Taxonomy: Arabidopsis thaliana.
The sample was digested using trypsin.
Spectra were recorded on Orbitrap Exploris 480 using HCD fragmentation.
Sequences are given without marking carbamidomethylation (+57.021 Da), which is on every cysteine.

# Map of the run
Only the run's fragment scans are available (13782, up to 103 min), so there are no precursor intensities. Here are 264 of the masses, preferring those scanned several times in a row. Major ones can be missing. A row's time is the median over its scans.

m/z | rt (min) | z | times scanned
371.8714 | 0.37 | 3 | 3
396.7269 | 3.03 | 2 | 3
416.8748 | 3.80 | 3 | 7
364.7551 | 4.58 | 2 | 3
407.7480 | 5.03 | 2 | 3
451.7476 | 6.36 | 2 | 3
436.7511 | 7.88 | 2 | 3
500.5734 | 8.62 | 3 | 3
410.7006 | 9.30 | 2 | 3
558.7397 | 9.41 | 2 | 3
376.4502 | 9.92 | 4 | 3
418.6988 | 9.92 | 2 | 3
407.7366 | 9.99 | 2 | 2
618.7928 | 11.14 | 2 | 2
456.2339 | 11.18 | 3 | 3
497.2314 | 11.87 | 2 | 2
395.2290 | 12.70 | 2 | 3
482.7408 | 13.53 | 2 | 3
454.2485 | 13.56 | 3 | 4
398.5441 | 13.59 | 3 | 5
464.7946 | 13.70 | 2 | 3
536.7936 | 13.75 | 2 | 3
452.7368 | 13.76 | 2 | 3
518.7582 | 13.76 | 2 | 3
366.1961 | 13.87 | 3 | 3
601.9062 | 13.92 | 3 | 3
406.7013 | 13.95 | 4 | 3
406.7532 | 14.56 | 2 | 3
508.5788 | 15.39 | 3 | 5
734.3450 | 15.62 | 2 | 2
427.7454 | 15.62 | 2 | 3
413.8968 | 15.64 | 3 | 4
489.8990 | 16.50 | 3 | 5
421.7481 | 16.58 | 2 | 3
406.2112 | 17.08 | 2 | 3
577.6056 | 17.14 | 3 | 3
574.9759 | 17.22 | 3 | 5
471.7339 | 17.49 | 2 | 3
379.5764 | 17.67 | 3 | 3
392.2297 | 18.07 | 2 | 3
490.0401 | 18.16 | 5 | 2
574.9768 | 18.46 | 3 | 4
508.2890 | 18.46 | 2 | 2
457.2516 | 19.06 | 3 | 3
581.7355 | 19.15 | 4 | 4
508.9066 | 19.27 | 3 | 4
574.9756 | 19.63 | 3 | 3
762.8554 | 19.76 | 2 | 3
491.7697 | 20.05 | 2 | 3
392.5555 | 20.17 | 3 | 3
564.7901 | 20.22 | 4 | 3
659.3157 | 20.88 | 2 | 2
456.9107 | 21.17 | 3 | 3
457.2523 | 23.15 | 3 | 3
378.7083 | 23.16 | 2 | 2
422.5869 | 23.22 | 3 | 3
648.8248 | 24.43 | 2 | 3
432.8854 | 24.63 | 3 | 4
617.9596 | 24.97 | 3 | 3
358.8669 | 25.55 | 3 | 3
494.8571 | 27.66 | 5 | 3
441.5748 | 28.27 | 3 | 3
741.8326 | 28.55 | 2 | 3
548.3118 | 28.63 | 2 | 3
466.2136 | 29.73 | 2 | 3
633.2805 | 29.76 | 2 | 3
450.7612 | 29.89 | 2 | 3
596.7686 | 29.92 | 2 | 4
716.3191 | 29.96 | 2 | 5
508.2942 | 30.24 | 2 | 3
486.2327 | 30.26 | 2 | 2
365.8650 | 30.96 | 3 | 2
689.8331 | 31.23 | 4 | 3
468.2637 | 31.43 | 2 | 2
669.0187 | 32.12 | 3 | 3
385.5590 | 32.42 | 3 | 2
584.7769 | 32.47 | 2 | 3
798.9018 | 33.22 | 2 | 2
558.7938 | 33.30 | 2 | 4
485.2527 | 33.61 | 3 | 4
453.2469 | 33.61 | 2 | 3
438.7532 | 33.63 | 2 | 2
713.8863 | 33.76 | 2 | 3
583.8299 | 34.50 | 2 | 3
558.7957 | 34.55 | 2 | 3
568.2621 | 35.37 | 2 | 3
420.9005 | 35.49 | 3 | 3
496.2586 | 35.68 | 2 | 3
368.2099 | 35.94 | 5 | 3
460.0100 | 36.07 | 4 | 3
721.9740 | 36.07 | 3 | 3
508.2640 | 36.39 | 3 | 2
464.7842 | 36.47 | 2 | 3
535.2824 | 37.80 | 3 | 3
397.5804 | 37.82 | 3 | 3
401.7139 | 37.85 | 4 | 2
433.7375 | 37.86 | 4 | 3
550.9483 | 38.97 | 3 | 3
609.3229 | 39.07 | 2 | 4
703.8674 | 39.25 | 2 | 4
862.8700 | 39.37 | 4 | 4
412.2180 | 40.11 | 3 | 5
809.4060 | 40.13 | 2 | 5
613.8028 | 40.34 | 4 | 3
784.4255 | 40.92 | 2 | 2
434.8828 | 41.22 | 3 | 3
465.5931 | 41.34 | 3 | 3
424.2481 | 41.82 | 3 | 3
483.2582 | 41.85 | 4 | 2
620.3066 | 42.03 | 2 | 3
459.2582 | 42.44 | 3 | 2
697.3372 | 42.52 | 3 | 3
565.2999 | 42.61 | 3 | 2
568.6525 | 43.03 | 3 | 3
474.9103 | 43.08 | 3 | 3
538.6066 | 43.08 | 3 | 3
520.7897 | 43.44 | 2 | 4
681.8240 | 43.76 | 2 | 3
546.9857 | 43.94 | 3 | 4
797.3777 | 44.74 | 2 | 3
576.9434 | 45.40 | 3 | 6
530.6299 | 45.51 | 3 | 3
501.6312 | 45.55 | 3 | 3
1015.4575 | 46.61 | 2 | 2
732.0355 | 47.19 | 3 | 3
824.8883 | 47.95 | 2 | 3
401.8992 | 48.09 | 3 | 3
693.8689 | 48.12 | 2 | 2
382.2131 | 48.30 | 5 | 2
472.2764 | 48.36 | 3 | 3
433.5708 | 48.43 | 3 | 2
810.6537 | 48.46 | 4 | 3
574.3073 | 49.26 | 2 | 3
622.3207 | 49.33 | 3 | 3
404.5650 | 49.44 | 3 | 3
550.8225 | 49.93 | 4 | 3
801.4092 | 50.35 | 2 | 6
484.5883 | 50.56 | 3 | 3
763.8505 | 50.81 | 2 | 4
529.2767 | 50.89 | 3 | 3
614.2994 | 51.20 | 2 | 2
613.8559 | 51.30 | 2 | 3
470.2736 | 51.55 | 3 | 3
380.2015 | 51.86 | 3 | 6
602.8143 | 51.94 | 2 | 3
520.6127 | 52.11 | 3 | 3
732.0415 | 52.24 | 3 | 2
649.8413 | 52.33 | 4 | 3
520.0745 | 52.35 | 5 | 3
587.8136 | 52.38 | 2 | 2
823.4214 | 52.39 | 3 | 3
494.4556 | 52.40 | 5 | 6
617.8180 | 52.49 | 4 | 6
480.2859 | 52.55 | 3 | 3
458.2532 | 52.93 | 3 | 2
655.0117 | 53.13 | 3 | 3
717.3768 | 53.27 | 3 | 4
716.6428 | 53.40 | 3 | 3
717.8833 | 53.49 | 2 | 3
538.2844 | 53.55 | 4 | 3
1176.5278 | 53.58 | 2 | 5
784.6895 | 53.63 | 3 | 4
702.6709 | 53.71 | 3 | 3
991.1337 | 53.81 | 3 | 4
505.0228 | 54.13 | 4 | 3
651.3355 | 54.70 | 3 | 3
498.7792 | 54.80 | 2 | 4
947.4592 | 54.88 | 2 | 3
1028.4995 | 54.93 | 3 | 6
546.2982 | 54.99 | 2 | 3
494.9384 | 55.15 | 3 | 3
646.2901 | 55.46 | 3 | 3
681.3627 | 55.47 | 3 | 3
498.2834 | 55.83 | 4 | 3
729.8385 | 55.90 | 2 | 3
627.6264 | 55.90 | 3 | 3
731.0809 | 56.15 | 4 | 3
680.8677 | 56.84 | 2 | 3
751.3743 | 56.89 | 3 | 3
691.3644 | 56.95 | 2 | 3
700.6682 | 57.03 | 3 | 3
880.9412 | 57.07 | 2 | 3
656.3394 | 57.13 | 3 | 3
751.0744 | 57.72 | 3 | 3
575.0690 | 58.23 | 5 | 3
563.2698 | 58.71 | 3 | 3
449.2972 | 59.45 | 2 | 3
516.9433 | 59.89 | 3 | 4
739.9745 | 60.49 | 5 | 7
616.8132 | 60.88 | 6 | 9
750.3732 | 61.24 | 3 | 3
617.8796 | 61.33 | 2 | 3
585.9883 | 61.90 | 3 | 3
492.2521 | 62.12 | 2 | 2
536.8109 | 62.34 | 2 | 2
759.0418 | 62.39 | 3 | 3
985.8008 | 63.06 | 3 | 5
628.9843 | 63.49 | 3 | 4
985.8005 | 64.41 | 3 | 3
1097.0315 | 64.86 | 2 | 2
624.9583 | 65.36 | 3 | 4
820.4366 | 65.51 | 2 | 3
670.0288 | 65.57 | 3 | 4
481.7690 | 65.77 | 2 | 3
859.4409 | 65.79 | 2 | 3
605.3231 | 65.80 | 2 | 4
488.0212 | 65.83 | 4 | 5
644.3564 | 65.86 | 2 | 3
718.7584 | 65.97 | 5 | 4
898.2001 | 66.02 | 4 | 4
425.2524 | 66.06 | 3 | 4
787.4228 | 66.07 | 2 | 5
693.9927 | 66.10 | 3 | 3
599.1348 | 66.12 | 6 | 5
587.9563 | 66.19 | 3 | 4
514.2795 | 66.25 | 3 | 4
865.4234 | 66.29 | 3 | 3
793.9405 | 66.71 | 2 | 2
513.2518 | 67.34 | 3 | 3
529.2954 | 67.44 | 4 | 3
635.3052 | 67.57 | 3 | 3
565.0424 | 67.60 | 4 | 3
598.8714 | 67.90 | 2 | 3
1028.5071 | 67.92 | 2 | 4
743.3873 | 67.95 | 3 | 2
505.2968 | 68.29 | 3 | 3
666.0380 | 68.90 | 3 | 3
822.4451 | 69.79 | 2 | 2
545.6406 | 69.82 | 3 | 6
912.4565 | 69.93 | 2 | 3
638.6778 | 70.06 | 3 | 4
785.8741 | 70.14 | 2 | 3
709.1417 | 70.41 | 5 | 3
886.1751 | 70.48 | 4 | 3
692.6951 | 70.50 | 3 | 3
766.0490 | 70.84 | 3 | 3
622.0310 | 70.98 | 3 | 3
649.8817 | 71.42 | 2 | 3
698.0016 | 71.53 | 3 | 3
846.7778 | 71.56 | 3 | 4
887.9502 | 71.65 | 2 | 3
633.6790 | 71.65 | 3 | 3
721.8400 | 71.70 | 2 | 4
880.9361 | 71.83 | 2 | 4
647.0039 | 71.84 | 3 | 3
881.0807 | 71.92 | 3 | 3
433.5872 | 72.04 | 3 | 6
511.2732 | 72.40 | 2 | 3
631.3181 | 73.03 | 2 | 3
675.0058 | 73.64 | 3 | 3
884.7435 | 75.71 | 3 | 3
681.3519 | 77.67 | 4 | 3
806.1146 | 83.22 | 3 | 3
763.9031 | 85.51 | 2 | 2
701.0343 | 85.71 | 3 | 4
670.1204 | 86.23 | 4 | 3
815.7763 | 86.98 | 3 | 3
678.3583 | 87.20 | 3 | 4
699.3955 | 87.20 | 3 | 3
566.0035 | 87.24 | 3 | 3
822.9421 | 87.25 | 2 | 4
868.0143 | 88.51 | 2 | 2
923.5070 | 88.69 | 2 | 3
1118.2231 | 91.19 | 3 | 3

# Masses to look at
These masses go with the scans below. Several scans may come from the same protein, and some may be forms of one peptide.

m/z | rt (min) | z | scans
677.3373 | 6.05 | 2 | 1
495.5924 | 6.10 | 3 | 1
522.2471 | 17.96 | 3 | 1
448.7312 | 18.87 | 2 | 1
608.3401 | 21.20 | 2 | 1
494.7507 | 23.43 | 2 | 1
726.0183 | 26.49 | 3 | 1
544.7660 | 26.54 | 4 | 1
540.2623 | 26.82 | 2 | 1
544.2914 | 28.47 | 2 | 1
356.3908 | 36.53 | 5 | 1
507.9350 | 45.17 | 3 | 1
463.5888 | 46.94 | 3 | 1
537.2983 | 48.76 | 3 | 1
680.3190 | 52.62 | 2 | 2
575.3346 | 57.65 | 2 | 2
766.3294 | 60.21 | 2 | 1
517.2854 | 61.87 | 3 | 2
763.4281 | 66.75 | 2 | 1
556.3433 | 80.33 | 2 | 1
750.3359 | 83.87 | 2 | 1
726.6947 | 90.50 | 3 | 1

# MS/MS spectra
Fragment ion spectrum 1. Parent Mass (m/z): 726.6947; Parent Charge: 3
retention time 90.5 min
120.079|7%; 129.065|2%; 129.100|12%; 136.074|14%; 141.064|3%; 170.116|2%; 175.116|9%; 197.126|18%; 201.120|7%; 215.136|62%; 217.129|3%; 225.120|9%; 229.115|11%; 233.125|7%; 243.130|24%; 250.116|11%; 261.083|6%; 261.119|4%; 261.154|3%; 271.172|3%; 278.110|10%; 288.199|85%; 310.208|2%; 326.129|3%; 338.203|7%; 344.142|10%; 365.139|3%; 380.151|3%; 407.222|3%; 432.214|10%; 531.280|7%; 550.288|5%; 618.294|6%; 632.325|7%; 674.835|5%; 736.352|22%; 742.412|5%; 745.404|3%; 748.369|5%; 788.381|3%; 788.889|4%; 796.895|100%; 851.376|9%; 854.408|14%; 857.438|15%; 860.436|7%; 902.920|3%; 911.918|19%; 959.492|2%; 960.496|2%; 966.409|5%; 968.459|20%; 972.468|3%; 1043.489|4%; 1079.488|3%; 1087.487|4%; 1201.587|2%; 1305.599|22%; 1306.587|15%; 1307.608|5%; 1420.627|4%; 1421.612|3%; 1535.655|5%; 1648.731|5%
Peaks accounted for:
120.079	F immonium
175.116	y1
201.120	int(LD-CO)
215.136	a2
225.120	b2-H2O
229.115	int(LD)
243.130	b2
271.172	y2-NH3
288.199	y2
338.203	b3-H2O
344.142	int(LDD)
550.288	y4
618.294	y10++
674.835	y11++
736.352	y6
742.412	int(PFLRID)
748.369	y12++
788.381	y13-NH3++
788.889	y13-NH3++ M+1
796.895	y13++
851.376	y7
854.408	y14++
902.920	y15-H2O++
911.918	y15++
966.409	y8
968.459	y16++
1079.488	y9
Top hit: ELLDDPFLRIDDGEFDLR
Match confidence: confident
Source protein: Serine/threonine-protein kinase WNK1 (WNK1, Q9CAV6)
Likely interfering peptide: NYSPYYNTIDDLKDQIVDLTVGNNK, 4+, precursor 726.36. Ions: y2 261.154, b2 278.110, b3 365.139, y4 432.214, y5 531.280, y6 632.325, y7 745.404, y8 860.436

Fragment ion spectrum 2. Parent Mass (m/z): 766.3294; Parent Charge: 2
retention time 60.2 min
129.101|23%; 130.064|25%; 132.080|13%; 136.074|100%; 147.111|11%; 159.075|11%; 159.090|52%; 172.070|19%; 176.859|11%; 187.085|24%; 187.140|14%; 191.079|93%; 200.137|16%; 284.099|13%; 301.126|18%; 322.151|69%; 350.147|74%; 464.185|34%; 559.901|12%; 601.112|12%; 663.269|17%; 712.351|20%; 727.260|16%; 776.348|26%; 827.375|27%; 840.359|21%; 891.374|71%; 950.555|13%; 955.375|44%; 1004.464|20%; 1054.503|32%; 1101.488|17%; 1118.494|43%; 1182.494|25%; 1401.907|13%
Peaks accounted for:
136.074	Y immonium
159.090	W immonium
322.151	y2
350.147	b2
464.185	b3
663.269	y5-CH4SO
727.260	y5
776.348	y6-CH4SO
840.359	y6
891.374	y7-CH4SO
955.375	y7
1004.464	y8-CH4SO
1182.494	y9
Top hit: YWNIDLEEM(+15.99)M(+15.99)R
Match confidence: confident
Source protein: Small ribosomal subunit protein uS2c (rps2, P56797)

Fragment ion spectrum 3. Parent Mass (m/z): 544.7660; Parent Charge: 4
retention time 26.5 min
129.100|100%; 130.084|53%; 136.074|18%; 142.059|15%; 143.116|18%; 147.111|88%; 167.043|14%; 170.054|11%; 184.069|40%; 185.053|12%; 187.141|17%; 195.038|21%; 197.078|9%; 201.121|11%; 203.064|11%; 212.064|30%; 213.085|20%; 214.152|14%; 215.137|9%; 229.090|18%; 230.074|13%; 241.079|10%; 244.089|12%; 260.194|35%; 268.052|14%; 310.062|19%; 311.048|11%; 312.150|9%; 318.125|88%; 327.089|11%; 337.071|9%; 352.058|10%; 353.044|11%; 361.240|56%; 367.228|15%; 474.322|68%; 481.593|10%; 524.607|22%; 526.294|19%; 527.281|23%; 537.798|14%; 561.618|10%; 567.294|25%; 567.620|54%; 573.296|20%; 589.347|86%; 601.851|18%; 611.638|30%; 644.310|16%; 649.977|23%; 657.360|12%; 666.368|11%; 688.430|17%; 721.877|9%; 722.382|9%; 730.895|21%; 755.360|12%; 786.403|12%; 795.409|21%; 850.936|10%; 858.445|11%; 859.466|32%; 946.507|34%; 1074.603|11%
Peaks accounted for:
129.100	y1-H2O
130.084	y1-NH3
147.111	y1
187.141	int(IT-CO)
212.064	b2-NH3
215.137	int(IT)
229.090	b2
230.074	int(ND)
244.089	int(DQ)
260.194	y2
327.089	b3-NH3
361.240	y3
474.322	y4
573.296	y15+++
589.347	y5
601.851	y11++
611.638	y16+++
649.977	y17+++
657.360	y12-H2O++
666.368	y12++
722.382	y13-NH3++
730.895	y13++
786.403	y14-H2O++
795.409	y14++
946.507	y9
1074.603	y10
Top hit: NNDDQEEEKKSGNVDITIK
Match confidence: confident
Source protein: Serine/threonine-protein kinase WNK1 (WNK1, Q9CAV6)

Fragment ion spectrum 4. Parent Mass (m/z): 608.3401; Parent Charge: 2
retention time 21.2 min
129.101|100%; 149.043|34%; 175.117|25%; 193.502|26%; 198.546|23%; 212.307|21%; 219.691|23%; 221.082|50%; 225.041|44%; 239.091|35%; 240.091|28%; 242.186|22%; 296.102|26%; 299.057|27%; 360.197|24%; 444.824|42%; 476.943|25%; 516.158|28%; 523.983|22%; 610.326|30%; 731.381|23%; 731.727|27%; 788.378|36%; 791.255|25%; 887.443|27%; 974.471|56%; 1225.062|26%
Peaks accounted for:
175.117	y1
242.186	b2
788.378	y8
887.443	y9
974.471	y10
Top hit: KLSVGGSVEPSR
Match confidence: fairly confident
Source protein: Adagio protein 1 (ADO1, Q94BT6)

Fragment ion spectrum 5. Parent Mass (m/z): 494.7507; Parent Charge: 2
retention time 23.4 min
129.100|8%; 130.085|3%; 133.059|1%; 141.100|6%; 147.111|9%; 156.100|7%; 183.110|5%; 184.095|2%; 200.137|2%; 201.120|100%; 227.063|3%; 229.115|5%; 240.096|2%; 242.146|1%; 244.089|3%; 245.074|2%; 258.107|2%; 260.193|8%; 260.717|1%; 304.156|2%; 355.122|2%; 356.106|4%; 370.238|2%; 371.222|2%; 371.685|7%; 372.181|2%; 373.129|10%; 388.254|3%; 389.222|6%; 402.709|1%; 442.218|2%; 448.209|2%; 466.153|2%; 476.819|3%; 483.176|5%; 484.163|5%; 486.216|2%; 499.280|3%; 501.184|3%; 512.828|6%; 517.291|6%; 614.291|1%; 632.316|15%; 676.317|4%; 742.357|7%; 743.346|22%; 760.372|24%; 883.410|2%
Peaks accounted for:
129.100	y1-H2O
130.085	y1-NH3
147.111	y1
201.120	a2
227.063	int(DE-H2O)
229.115	b2
242.146	int(IQ)
244.089	int(QD)
245.074	int(DE)
260.193	y2
355.122	int(QDE-H2O)
370.238	y3-H2O
371.222	y3-NH3
371.685	y6-H2O++
372.181	y6-NH3++
373.129	int(QDE)
388.254	y3
486.216	int(IQDE)
499.280	y4-H2O
501.184	int(QDEQ)
517.291	y4
632.316	y5
742.357	y6-H2O
743.346	y6-NH3
760.372	y6
Top hit: DIQDEQLK
Match confidence: confident
Source protein: Serine/threonine-protein kinase WNK1 (WNK1, Q9CAV6)

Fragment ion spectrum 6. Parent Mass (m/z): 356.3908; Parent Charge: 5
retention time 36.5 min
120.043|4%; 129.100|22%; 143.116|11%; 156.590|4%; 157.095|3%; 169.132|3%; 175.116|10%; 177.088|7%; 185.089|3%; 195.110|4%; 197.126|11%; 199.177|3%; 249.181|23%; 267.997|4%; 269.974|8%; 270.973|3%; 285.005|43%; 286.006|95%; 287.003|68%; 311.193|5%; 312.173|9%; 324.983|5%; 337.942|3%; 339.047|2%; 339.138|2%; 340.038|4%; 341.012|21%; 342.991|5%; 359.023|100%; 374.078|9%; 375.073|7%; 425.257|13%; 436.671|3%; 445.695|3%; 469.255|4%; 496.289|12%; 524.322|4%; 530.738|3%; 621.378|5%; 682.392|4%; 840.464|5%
Peaks accounted for:
143.116	a2
156.590	y2++
175.116	y1
311.193	y5++
312.173	y2
425.257	y3
524.322	y4
530.738	b9++
621.378	y5
Top hit: GLHYLHSHDPPVIHR
Match confidence: fairly confident
Source protein: Serine/threonine-protein kinase WNK1 (WNK1, Q9CAV6)

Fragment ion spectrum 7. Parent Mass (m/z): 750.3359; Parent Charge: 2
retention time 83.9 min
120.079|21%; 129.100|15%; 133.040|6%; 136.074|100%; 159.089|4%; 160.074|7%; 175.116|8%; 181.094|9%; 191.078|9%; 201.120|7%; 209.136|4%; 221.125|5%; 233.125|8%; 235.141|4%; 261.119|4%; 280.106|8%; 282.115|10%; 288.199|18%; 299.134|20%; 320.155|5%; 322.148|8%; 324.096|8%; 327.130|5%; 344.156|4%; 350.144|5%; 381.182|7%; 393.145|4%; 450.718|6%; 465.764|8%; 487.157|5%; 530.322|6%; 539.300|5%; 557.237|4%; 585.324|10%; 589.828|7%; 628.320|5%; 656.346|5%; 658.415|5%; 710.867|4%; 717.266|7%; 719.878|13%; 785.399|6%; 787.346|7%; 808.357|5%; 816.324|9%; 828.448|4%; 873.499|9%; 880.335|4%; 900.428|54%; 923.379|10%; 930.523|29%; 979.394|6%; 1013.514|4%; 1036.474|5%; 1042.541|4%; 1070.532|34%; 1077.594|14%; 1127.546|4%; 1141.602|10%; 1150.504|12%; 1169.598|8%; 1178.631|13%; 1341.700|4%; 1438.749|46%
Against scan 2, this peptide measures about 31.99 Da lighter. Recurring here: scan 2's b2. Shifted by that mass: that scan's y6 to 808.357, y7 to 923.379, y9 to 1150.504.
Peaks accounted for:
136.074	Y immonium
159.089	W immonium
175.116	y1
322.148	a2
350.144	b2
808.357	y6
923.379	y7
1036.474	y8
1150.504	y9
Top hit: YWNIDLEEMMR
Match confidence: confident
Source protein: Small ribosomal subunit protein uS2c (rps2, P56797)

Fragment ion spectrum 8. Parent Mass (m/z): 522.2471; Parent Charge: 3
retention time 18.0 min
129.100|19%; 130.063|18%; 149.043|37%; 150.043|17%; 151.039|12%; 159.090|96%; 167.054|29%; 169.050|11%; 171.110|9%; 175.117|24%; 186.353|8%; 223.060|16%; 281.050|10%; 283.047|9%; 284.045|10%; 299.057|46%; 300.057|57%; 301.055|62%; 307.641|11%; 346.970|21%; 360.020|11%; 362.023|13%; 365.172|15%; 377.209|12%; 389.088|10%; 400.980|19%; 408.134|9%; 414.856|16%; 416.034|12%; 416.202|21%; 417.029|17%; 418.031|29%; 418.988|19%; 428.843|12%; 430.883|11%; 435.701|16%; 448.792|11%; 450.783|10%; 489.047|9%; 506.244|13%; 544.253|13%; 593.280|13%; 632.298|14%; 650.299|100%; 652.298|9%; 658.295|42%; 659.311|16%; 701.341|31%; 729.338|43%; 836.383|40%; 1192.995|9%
Peaks accounted for:
159.090	W immonium
175.117	y1
365.172	b6++
377.209	y3
416.202	b3
506.244	y4
544.253	b4
593.280	y5
632.298	y6-H2O
650.299	y6
658.295	b5
701.341	a6
729.338	b6
836.383	y7
Top hit: RVCQNAWGSETTR
Match confidence: confident
Source protein: Adagio protein 1 (ADO1, Q94BT6)

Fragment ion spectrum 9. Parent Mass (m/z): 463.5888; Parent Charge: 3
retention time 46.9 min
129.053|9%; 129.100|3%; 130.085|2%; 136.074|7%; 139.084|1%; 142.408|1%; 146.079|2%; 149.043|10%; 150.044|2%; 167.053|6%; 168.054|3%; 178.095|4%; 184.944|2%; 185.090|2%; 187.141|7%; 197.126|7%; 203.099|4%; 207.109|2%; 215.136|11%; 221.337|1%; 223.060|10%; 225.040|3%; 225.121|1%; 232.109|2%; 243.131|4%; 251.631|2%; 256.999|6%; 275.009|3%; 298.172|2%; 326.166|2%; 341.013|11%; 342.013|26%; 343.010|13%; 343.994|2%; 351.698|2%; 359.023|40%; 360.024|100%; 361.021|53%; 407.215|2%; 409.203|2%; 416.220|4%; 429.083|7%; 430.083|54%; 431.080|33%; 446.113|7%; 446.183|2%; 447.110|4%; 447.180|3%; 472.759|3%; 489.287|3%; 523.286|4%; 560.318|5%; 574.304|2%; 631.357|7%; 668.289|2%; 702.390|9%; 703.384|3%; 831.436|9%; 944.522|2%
Peaks accounted for:
129.100	y1-H2O
130.085	y1-NH3
215.136	a2
225.121	b2-H2O
243.131	b2
326.166	b3-H2O
351.698	y6++
407.215	y7-H2O++
416.220	y7++
472.759	y8++
489.287	y3
523.286	y9++
560.318	y4
631.357	y5
702.390	y6
831.436	y7
944.522	y8
Top hit: ELTTLEAAAWRK
Match confidence: fairly confident
Source protein: Adagio protein 1 (ADO1, Q94BT6)

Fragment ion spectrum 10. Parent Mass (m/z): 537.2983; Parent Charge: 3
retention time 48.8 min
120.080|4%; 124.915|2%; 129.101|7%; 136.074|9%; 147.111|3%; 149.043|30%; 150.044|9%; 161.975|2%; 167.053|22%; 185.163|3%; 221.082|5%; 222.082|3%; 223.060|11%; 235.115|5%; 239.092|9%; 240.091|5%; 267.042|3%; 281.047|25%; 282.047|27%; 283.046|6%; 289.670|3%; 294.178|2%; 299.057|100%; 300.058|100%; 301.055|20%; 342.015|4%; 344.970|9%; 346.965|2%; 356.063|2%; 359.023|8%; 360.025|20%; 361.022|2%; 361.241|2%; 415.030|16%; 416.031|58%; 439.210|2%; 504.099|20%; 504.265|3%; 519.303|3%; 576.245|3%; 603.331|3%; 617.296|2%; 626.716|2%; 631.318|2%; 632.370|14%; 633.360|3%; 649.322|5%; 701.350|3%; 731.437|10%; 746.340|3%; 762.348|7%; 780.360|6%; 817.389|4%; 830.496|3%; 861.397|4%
Peaks accounted for:
129.101	y1-H2O
147.111	y1
235.115	b2
631.318	b6-H2O
632.370	y5
649.322	b6
731.437	y6
762.348	b7-H2O
780.360	b7
830.496	y7
Top hit: HPLVDSMVVSEIRK
Match confidence: fairly confident
Source protein: Adagio protein 1 (ADO1, Q94BT6)
Likely interfering peptide: M(+15.99)REIAEAYLGTTIK, 3+, precursor 537.95. Ions: y3 361.241, y5 519.303, b5 617.296, b6 746.340

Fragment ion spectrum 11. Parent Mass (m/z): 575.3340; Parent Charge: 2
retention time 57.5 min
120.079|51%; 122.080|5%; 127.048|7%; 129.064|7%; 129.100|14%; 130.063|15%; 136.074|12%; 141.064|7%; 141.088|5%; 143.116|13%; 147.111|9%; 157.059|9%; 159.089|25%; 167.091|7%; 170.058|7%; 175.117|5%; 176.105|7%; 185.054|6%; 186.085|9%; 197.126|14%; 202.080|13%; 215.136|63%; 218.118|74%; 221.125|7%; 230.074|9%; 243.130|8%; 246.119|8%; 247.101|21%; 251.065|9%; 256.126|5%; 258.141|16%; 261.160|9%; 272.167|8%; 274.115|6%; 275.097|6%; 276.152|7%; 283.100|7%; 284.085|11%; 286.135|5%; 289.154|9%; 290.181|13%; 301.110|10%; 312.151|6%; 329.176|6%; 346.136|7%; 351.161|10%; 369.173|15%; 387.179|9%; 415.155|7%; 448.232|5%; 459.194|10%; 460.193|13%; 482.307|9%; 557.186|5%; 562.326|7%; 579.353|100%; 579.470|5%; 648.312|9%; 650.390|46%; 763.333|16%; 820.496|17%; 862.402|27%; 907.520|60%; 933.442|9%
Peaks accounted for:
175.117	y1
215.136	a2
243.130	b2
258.141	int(ISG)
272.167	y2
290.181	y5++
312.151	b3-H2O
329.176	int(SGLA)
369.173	b4-H2O
387.179	b4
482.307	y4
562.326	y5-NH3
579.353	y5
650.390	y6
820.496	y8
907.520	y9
Top hit: EISGLAPPLPR
Match confidence: confident
Source protein: Adagio protein 1 (ADO1, Q94BT6)

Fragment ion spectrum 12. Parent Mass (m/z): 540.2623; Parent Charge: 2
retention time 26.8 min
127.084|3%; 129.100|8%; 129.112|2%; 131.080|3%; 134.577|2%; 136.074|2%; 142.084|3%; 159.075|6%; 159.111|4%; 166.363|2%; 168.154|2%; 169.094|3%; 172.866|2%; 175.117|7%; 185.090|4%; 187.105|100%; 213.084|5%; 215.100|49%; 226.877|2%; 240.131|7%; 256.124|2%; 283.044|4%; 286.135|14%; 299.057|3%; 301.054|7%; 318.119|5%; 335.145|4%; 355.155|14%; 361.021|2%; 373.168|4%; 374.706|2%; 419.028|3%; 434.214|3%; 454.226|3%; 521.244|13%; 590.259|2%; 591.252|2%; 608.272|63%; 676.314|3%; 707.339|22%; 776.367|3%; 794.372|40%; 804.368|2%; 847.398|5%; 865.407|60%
Peaks accounted for:
129.112	R immonium
131.080	int(AS-CO)
159.075	int(AS)
175.117	y1
187.105	a2
215.100	b2
286.135	b3
318.119	y2-NH3
335.145	y2
355.155	b4-H2O
373.168	b4
434.214	y3
454.226	b5-H2O
521.244	y4
590.259	y5-H2O
591.252	y5-NH3
608.272	y5
707.339	y6
776.367	y7-H2O
794.372	y7
847.398	y8-H2O
865.407	y8
Top hit: DVASVSSVCR
Match confidence: confident
Source protein: Adagio protein 1 (ADO1, Q94BT6)

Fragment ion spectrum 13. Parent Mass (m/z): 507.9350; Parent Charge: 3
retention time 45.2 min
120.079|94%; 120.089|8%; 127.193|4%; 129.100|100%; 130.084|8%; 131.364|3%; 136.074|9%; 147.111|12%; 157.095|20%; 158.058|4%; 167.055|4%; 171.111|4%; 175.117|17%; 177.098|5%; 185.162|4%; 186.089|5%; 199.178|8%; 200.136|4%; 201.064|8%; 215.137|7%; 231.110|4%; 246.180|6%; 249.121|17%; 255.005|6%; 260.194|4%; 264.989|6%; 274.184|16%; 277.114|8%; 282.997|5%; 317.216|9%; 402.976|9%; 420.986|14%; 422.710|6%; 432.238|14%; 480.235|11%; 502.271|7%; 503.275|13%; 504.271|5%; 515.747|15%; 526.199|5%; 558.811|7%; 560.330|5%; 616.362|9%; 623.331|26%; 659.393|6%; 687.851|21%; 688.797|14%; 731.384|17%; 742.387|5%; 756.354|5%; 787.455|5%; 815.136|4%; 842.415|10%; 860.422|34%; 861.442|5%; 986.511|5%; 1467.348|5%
Peaks accounted for:
120.079	F immonium
175.117	y1
249.121	a2
274.184	y2
277.114	b2
502.271	y8++
504.271	y4
558.811	y9++
623.331	y10++
687.851	y11++
986.511	y8-NH3
Top hit: FEEITIRETEVR
Match confidence: confident
Source protein: Serine/threonine-protein kinase WNK1 (WNK1, Q9CAV6)
Likely interfering peptide: GVEDLADAVK, 2+, precursor 508.77. Ions: y1 147.111, b2 157.095, y2 246.180, y3 317.216, y4 432.238, y5 503.275, y6 616.362, y7 731.384, y8 860.422

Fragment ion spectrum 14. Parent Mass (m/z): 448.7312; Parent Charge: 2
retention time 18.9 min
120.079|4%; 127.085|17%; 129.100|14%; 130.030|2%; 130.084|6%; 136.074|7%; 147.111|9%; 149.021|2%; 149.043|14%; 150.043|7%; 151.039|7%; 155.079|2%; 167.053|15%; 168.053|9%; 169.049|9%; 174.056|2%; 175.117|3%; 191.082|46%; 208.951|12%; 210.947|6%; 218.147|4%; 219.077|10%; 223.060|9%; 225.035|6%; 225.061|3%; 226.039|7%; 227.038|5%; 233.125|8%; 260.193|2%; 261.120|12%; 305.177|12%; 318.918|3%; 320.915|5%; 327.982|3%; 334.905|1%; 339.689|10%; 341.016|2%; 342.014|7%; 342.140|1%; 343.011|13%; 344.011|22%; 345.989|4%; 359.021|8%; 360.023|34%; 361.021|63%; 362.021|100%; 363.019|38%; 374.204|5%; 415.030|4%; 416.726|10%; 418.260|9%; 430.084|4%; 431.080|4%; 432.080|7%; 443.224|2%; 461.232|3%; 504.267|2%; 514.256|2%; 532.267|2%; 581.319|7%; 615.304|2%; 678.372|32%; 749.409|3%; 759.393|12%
Peaks accounted for:
129.100	y1-H2O
130.084	y1-NH3
136.074	Y immonium
147.111	y1
155.079	b2-CH4SO
191.082	a2
218.147	y2
219.077	b2
305.177	y3
339.689	y6++
374.204	int(PYI)
416.726	p-CH4SO++
418.260	y4
461.232	int(PYIS)
532.267	int(PYISA)
581.319	y5
615.304	b6-CH4SO
678.372	y6
749.409	y7
Top hit: M(+15.99)APYISAK
Match confidence: confident
Source protein: Small ribosomal subunit protein uS2c (rps2, P56797)

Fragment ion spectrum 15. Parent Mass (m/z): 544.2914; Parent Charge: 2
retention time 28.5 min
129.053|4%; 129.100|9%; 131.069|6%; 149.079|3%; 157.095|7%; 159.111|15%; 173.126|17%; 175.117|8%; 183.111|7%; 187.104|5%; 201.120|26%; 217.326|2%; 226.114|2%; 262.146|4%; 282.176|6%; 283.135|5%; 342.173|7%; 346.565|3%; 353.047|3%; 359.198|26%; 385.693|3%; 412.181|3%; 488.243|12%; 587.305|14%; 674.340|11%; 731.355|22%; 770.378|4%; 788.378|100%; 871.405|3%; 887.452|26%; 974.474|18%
Relative to scan 4, the neutral mass is about 128.10 Da lighter. Recurring here: that scan's y1, y8, y9 and y10.
Peaks accounted for:
129.100	int(VG-CO)
157.095	int(VG)
159.111	int(SV-CO)
173.126	a2
175.117	y1
183.111	b2-H2O
187.104	int(SV)
201.120	b2
262.146	y2
282.176	b3-H2O
342.173	y3-NH3
359.198	y3
385.693	y8-H2O++
488.243	y4
587.305	y5
674.340	y6
731.355	y7
770.378	y8-H2O
788.378	y8
887.452	y9
974.474	y10
Top hit: LSVGGSVEPSR
Match confidence: confident
Source protein: Adagio protein 1 (ADO1, Q94BT6)

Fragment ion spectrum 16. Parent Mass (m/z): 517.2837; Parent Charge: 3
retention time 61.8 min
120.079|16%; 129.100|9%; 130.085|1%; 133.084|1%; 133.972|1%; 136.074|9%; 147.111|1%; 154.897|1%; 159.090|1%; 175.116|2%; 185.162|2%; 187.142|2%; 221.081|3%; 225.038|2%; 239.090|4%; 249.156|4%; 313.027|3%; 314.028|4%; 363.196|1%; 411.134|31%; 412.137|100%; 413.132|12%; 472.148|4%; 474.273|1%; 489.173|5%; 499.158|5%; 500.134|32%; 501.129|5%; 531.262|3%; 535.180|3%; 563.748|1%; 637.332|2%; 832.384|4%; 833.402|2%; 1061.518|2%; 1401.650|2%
Peaks accounted for:
136.074	Y immonium
159.090	W immonium
175.116	y1
249.156	a2
474.273	y3
531.262	y8++
637.332	y10++
832.384	y6
1061.518	y8
Top hit: LYVLTKNEDLWR
Match confidence: fairly confident
Source protein: Adagio protein 1 (ADO1, Q94BT6)

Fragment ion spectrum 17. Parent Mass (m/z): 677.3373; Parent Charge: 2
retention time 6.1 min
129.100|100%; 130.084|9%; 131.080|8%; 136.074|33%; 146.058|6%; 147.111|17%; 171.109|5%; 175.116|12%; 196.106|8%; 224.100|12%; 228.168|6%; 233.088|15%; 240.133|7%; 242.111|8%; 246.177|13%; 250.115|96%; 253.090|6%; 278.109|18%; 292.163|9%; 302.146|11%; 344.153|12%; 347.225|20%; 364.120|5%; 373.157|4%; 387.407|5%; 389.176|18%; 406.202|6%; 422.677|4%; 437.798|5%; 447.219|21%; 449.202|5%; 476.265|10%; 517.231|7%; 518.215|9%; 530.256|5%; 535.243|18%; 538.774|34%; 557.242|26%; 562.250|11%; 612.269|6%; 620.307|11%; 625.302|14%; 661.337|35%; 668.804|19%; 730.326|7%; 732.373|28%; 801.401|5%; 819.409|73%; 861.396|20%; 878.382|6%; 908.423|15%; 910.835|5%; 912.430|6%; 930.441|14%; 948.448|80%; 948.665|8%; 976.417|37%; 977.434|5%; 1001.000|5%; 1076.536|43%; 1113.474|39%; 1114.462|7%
Peaks accounted for:
129.100	y1-H2O
130.084	y1-NH3
136.074	Y immonium
147.111	y1
228.168	y2-H2O
246.177	y2
250.115	a2
278.109	b2
292.163	int(YK)
344.153	int(SAGQ)
347.225	y3
389.176	b3-NH3
406.202	b3
476.265	y4
517.231	b4-H2O
518.215	b4-NH3
530.256	y10-NH3++
535.243	b4
538.774	y10++
620.307	y11++
661.337	y6
732.373	y7
801.401	y8-H2O
819.409	y8
878.382	b8
930.441	y9-H2O
948.448	y9
1076.536	y10
Top hit: NYKESAGQETVK
Match confidence: confident
Source protein: Proteasome subunit alpha type-7-A (PAD1, P30186)

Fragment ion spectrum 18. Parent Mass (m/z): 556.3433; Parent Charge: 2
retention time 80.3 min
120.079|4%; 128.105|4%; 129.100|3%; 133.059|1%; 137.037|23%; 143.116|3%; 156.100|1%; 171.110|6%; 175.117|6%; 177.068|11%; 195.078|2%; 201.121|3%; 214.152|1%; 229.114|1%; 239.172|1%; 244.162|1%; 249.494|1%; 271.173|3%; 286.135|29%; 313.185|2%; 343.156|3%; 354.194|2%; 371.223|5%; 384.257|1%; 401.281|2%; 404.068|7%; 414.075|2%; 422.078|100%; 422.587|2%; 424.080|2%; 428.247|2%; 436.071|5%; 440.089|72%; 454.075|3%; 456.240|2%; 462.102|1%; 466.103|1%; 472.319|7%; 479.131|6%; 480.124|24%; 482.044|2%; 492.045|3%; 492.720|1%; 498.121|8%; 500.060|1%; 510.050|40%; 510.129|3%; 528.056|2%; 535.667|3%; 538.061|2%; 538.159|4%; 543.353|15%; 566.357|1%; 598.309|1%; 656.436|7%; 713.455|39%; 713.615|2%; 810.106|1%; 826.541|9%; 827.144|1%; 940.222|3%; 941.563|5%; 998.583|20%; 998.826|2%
Peaks accounted for:
143.116	a2
171.110	b2
175.117	y1
271.173	y2-NH3
286.135	b3
313.185	int(GLAA)
343.156	int(GDLG)
384.257	y3-NH3
401.281	y3
428.247	a5
456.240	b5
472.319	y4
543.353	y5
656.436	y6
713.455	y7
826.541	y8
941.563	y9
998.583	y10
Top hit: IGDLGLAAILR
Match confidence: confident
Source protein: Serine/threonine-protein kinase WNK1 (WNK1, Q9CAV6) (or a close relative)

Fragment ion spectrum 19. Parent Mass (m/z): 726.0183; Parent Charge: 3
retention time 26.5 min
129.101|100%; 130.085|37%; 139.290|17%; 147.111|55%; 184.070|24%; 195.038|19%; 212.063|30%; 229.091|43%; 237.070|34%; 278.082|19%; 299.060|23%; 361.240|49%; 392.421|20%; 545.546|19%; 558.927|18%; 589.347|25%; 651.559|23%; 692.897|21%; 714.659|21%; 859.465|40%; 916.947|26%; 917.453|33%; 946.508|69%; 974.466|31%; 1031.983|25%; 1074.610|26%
Same neutral mass as scan 3, in a different charge state and at about the same time. Recurring here: scan 3's b2, y1, y3, y5, y9 and y10.
Peaks accounted for:
129.101	y1-H2O
130.085	y1-NH3
147.111	y1
212.063	b2-NH3
229.091	b2
361.240	y3
589.347	y5
916.947	y16++
917.453	y16++ M+1
946.508	y9
974.466	y17++
1074.610	y10
Top hit: NNDDQEEEKKSGNVDITIK
Match confidence: fairly confident
Source protein: Serine/threonine-protein kinase WNK1 (WNK1, Q9CAV6)

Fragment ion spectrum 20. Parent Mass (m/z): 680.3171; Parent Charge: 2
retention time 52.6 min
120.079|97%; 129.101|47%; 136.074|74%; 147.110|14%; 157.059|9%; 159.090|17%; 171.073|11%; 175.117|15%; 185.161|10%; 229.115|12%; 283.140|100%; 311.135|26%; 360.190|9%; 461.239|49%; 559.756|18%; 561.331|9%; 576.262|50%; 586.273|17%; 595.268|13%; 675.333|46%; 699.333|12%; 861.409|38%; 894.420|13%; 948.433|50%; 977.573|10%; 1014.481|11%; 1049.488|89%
Peaks accounted for:
120.079	F immonium
136.074	Y immonium
159.090	W immonium
175.117	y1
283.140	a2
311.135	b2
360.190	y3
461.239	y4
576.262	y5
675.333	y6
861.409	y7
948.433	y8
1049.488	y9
Top hit: FYTSWVDTANR
Match confidence: confident
Source protein: Serine/threonine-protein kinase WNK1 (WNK1, Q9CAV6)

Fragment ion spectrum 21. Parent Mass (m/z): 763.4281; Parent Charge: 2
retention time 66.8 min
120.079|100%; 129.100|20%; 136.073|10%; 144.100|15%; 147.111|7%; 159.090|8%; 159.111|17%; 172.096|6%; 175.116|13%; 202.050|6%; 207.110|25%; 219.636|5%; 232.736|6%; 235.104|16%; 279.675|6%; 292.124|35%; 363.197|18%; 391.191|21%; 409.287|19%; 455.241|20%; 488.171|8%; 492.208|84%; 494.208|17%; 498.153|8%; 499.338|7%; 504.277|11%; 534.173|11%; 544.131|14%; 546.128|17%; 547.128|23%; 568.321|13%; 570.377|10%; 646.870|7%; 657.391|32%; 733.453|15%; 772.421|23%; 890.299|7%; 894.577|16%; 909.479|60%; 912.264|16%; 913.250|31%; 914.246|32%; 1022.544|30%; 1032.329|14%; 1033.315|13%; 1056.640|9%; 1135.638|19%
Peaks accounted for:
120.079	F immonium
175.116	y1
207.110	a2
235.104	b2
292.124	b3
363.197	a4
391.191	b4
455.241	y8++
504.277	b5
568.321	y10++
657.391	y6
772.421	y7
909.479	y8
1135.638	y10
Top hit: SFGVLIHDQGIALR
Match confidence: confident
Source protein: 2-Cys peroxiredoxin BAS1, chloroplastic (BAS1, Q96291)

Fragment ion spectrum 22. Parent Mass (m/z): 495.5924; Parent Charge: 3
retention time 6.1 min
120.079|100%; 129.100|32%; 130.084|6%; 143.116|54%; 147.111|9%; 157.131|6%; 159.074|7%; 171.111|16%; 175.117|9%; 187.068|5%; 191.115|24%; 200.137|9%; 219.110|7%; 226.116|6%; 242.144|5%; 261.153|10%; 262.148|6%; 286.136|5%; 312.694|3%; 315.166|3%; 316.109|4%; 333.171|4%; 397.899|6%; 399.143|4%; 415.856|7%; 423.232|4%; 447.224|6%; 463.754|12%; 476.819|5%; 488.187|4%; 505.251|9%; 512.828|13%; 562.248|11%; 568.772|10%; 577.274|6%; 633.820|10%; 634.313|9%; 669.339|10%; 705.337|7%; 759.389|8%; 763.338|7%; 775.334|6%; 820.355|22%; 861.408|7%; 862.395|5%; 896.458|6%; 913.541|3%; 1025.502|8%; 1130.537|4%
Peaks accounted for:
120.079	F immonium
129.100	y1-H2O
130.084	y1-NH3
147.111	y1
191.115	a2
219.110	b2
261.153	y2
568.772	y9-NH3++
633.820	y10++
669.339	y11++
896.458	y7
1025.502	y8
Top hit: FAIQEHNKQQNK
Match confidence: confident
Source protein: Cysteine proteinase inhibitor 3 (CYS3, Q41906)

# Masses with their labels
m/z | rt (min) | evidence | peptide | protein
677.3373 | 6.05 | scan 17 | NYKESAGQETVK | PAD1
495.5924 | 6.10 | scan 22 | FAIQEHNKQQNK | CYS3
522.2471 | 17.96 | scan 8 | RVCQNAWGSETTR | ADO1
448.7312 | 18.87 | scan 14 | M(+15.99)APYISAK | rps2
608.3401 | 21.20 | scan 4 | KLSVGGSVEPSR | ADO1
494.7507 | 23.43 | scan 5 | DIQDEQLK | WNK1
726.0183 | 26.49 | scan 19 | NNDDQEEEKKSGNVDITIK | WNK1
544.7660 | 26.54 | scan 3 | NNDDQEEEKKSGNVDITIK | WNK1
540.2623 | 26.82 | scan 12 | DVASVSSVCR | ADO1
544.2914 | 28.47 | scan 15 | LSVGGSVEPSR | ADO1
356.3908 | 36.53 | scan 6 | GLHYLHSHDPPVIHR | WNK1
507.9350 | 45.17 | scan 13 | FEEITIRETEVR | WNK1
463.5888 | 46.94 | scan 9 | ELTTLEAAAWRK | ADO1
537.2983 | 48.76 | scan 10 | HPLVDSMVVSEIRK | ADO1
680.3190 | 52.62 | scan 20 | FYTSWVDTANR | WNK1
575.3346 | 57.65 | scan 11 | EISGLAPPLPR | ADO1
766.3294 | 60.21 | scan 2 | YWNIDLEEM(+15.99)M(+15.99)R | rps2
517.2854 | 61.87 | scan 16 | LYVLTKNEDLWR | ADO1
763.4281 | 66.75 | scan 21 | SFGVLIHDQGIALR | BAS1
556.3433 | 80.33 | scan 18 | IGDLGLAAILR | WNK1 (or a close relative)
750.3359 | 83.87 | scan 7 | YWNIDLEEMMR | rps2
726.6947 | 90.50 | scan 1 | ELLDDPFLRIDDGEFDLR | WNK1

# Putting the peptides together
- Scans 1, 3, 5, 6, 13, 18, 19 and 20: 7 peptides of Serine/threonine-protein kinase WNK1 (WNK1, Q9CAV6). These scans cover residues 88-98, 137-151, 169-179, 274-291, 376-394, 528-539 and 635-642 of its 700 residues. 1 of the peptides could also come from a close relative.
- Scans 2, 7 and 14: 2 peptides of Small ribosomal subunit protein uS2c (rps2, P56797). These scans cover residues 5-15 and 31-38 of its 236 residues.
- Scans 4, 8, 9, 10, 11, 12, 15 and 16: 8 peptides of Adagio protein 1 (ADO1, Q94BT6). These scans cover residues 96-109, 217-226, 228-252, 271-293 and 387-397 of its 609 residues.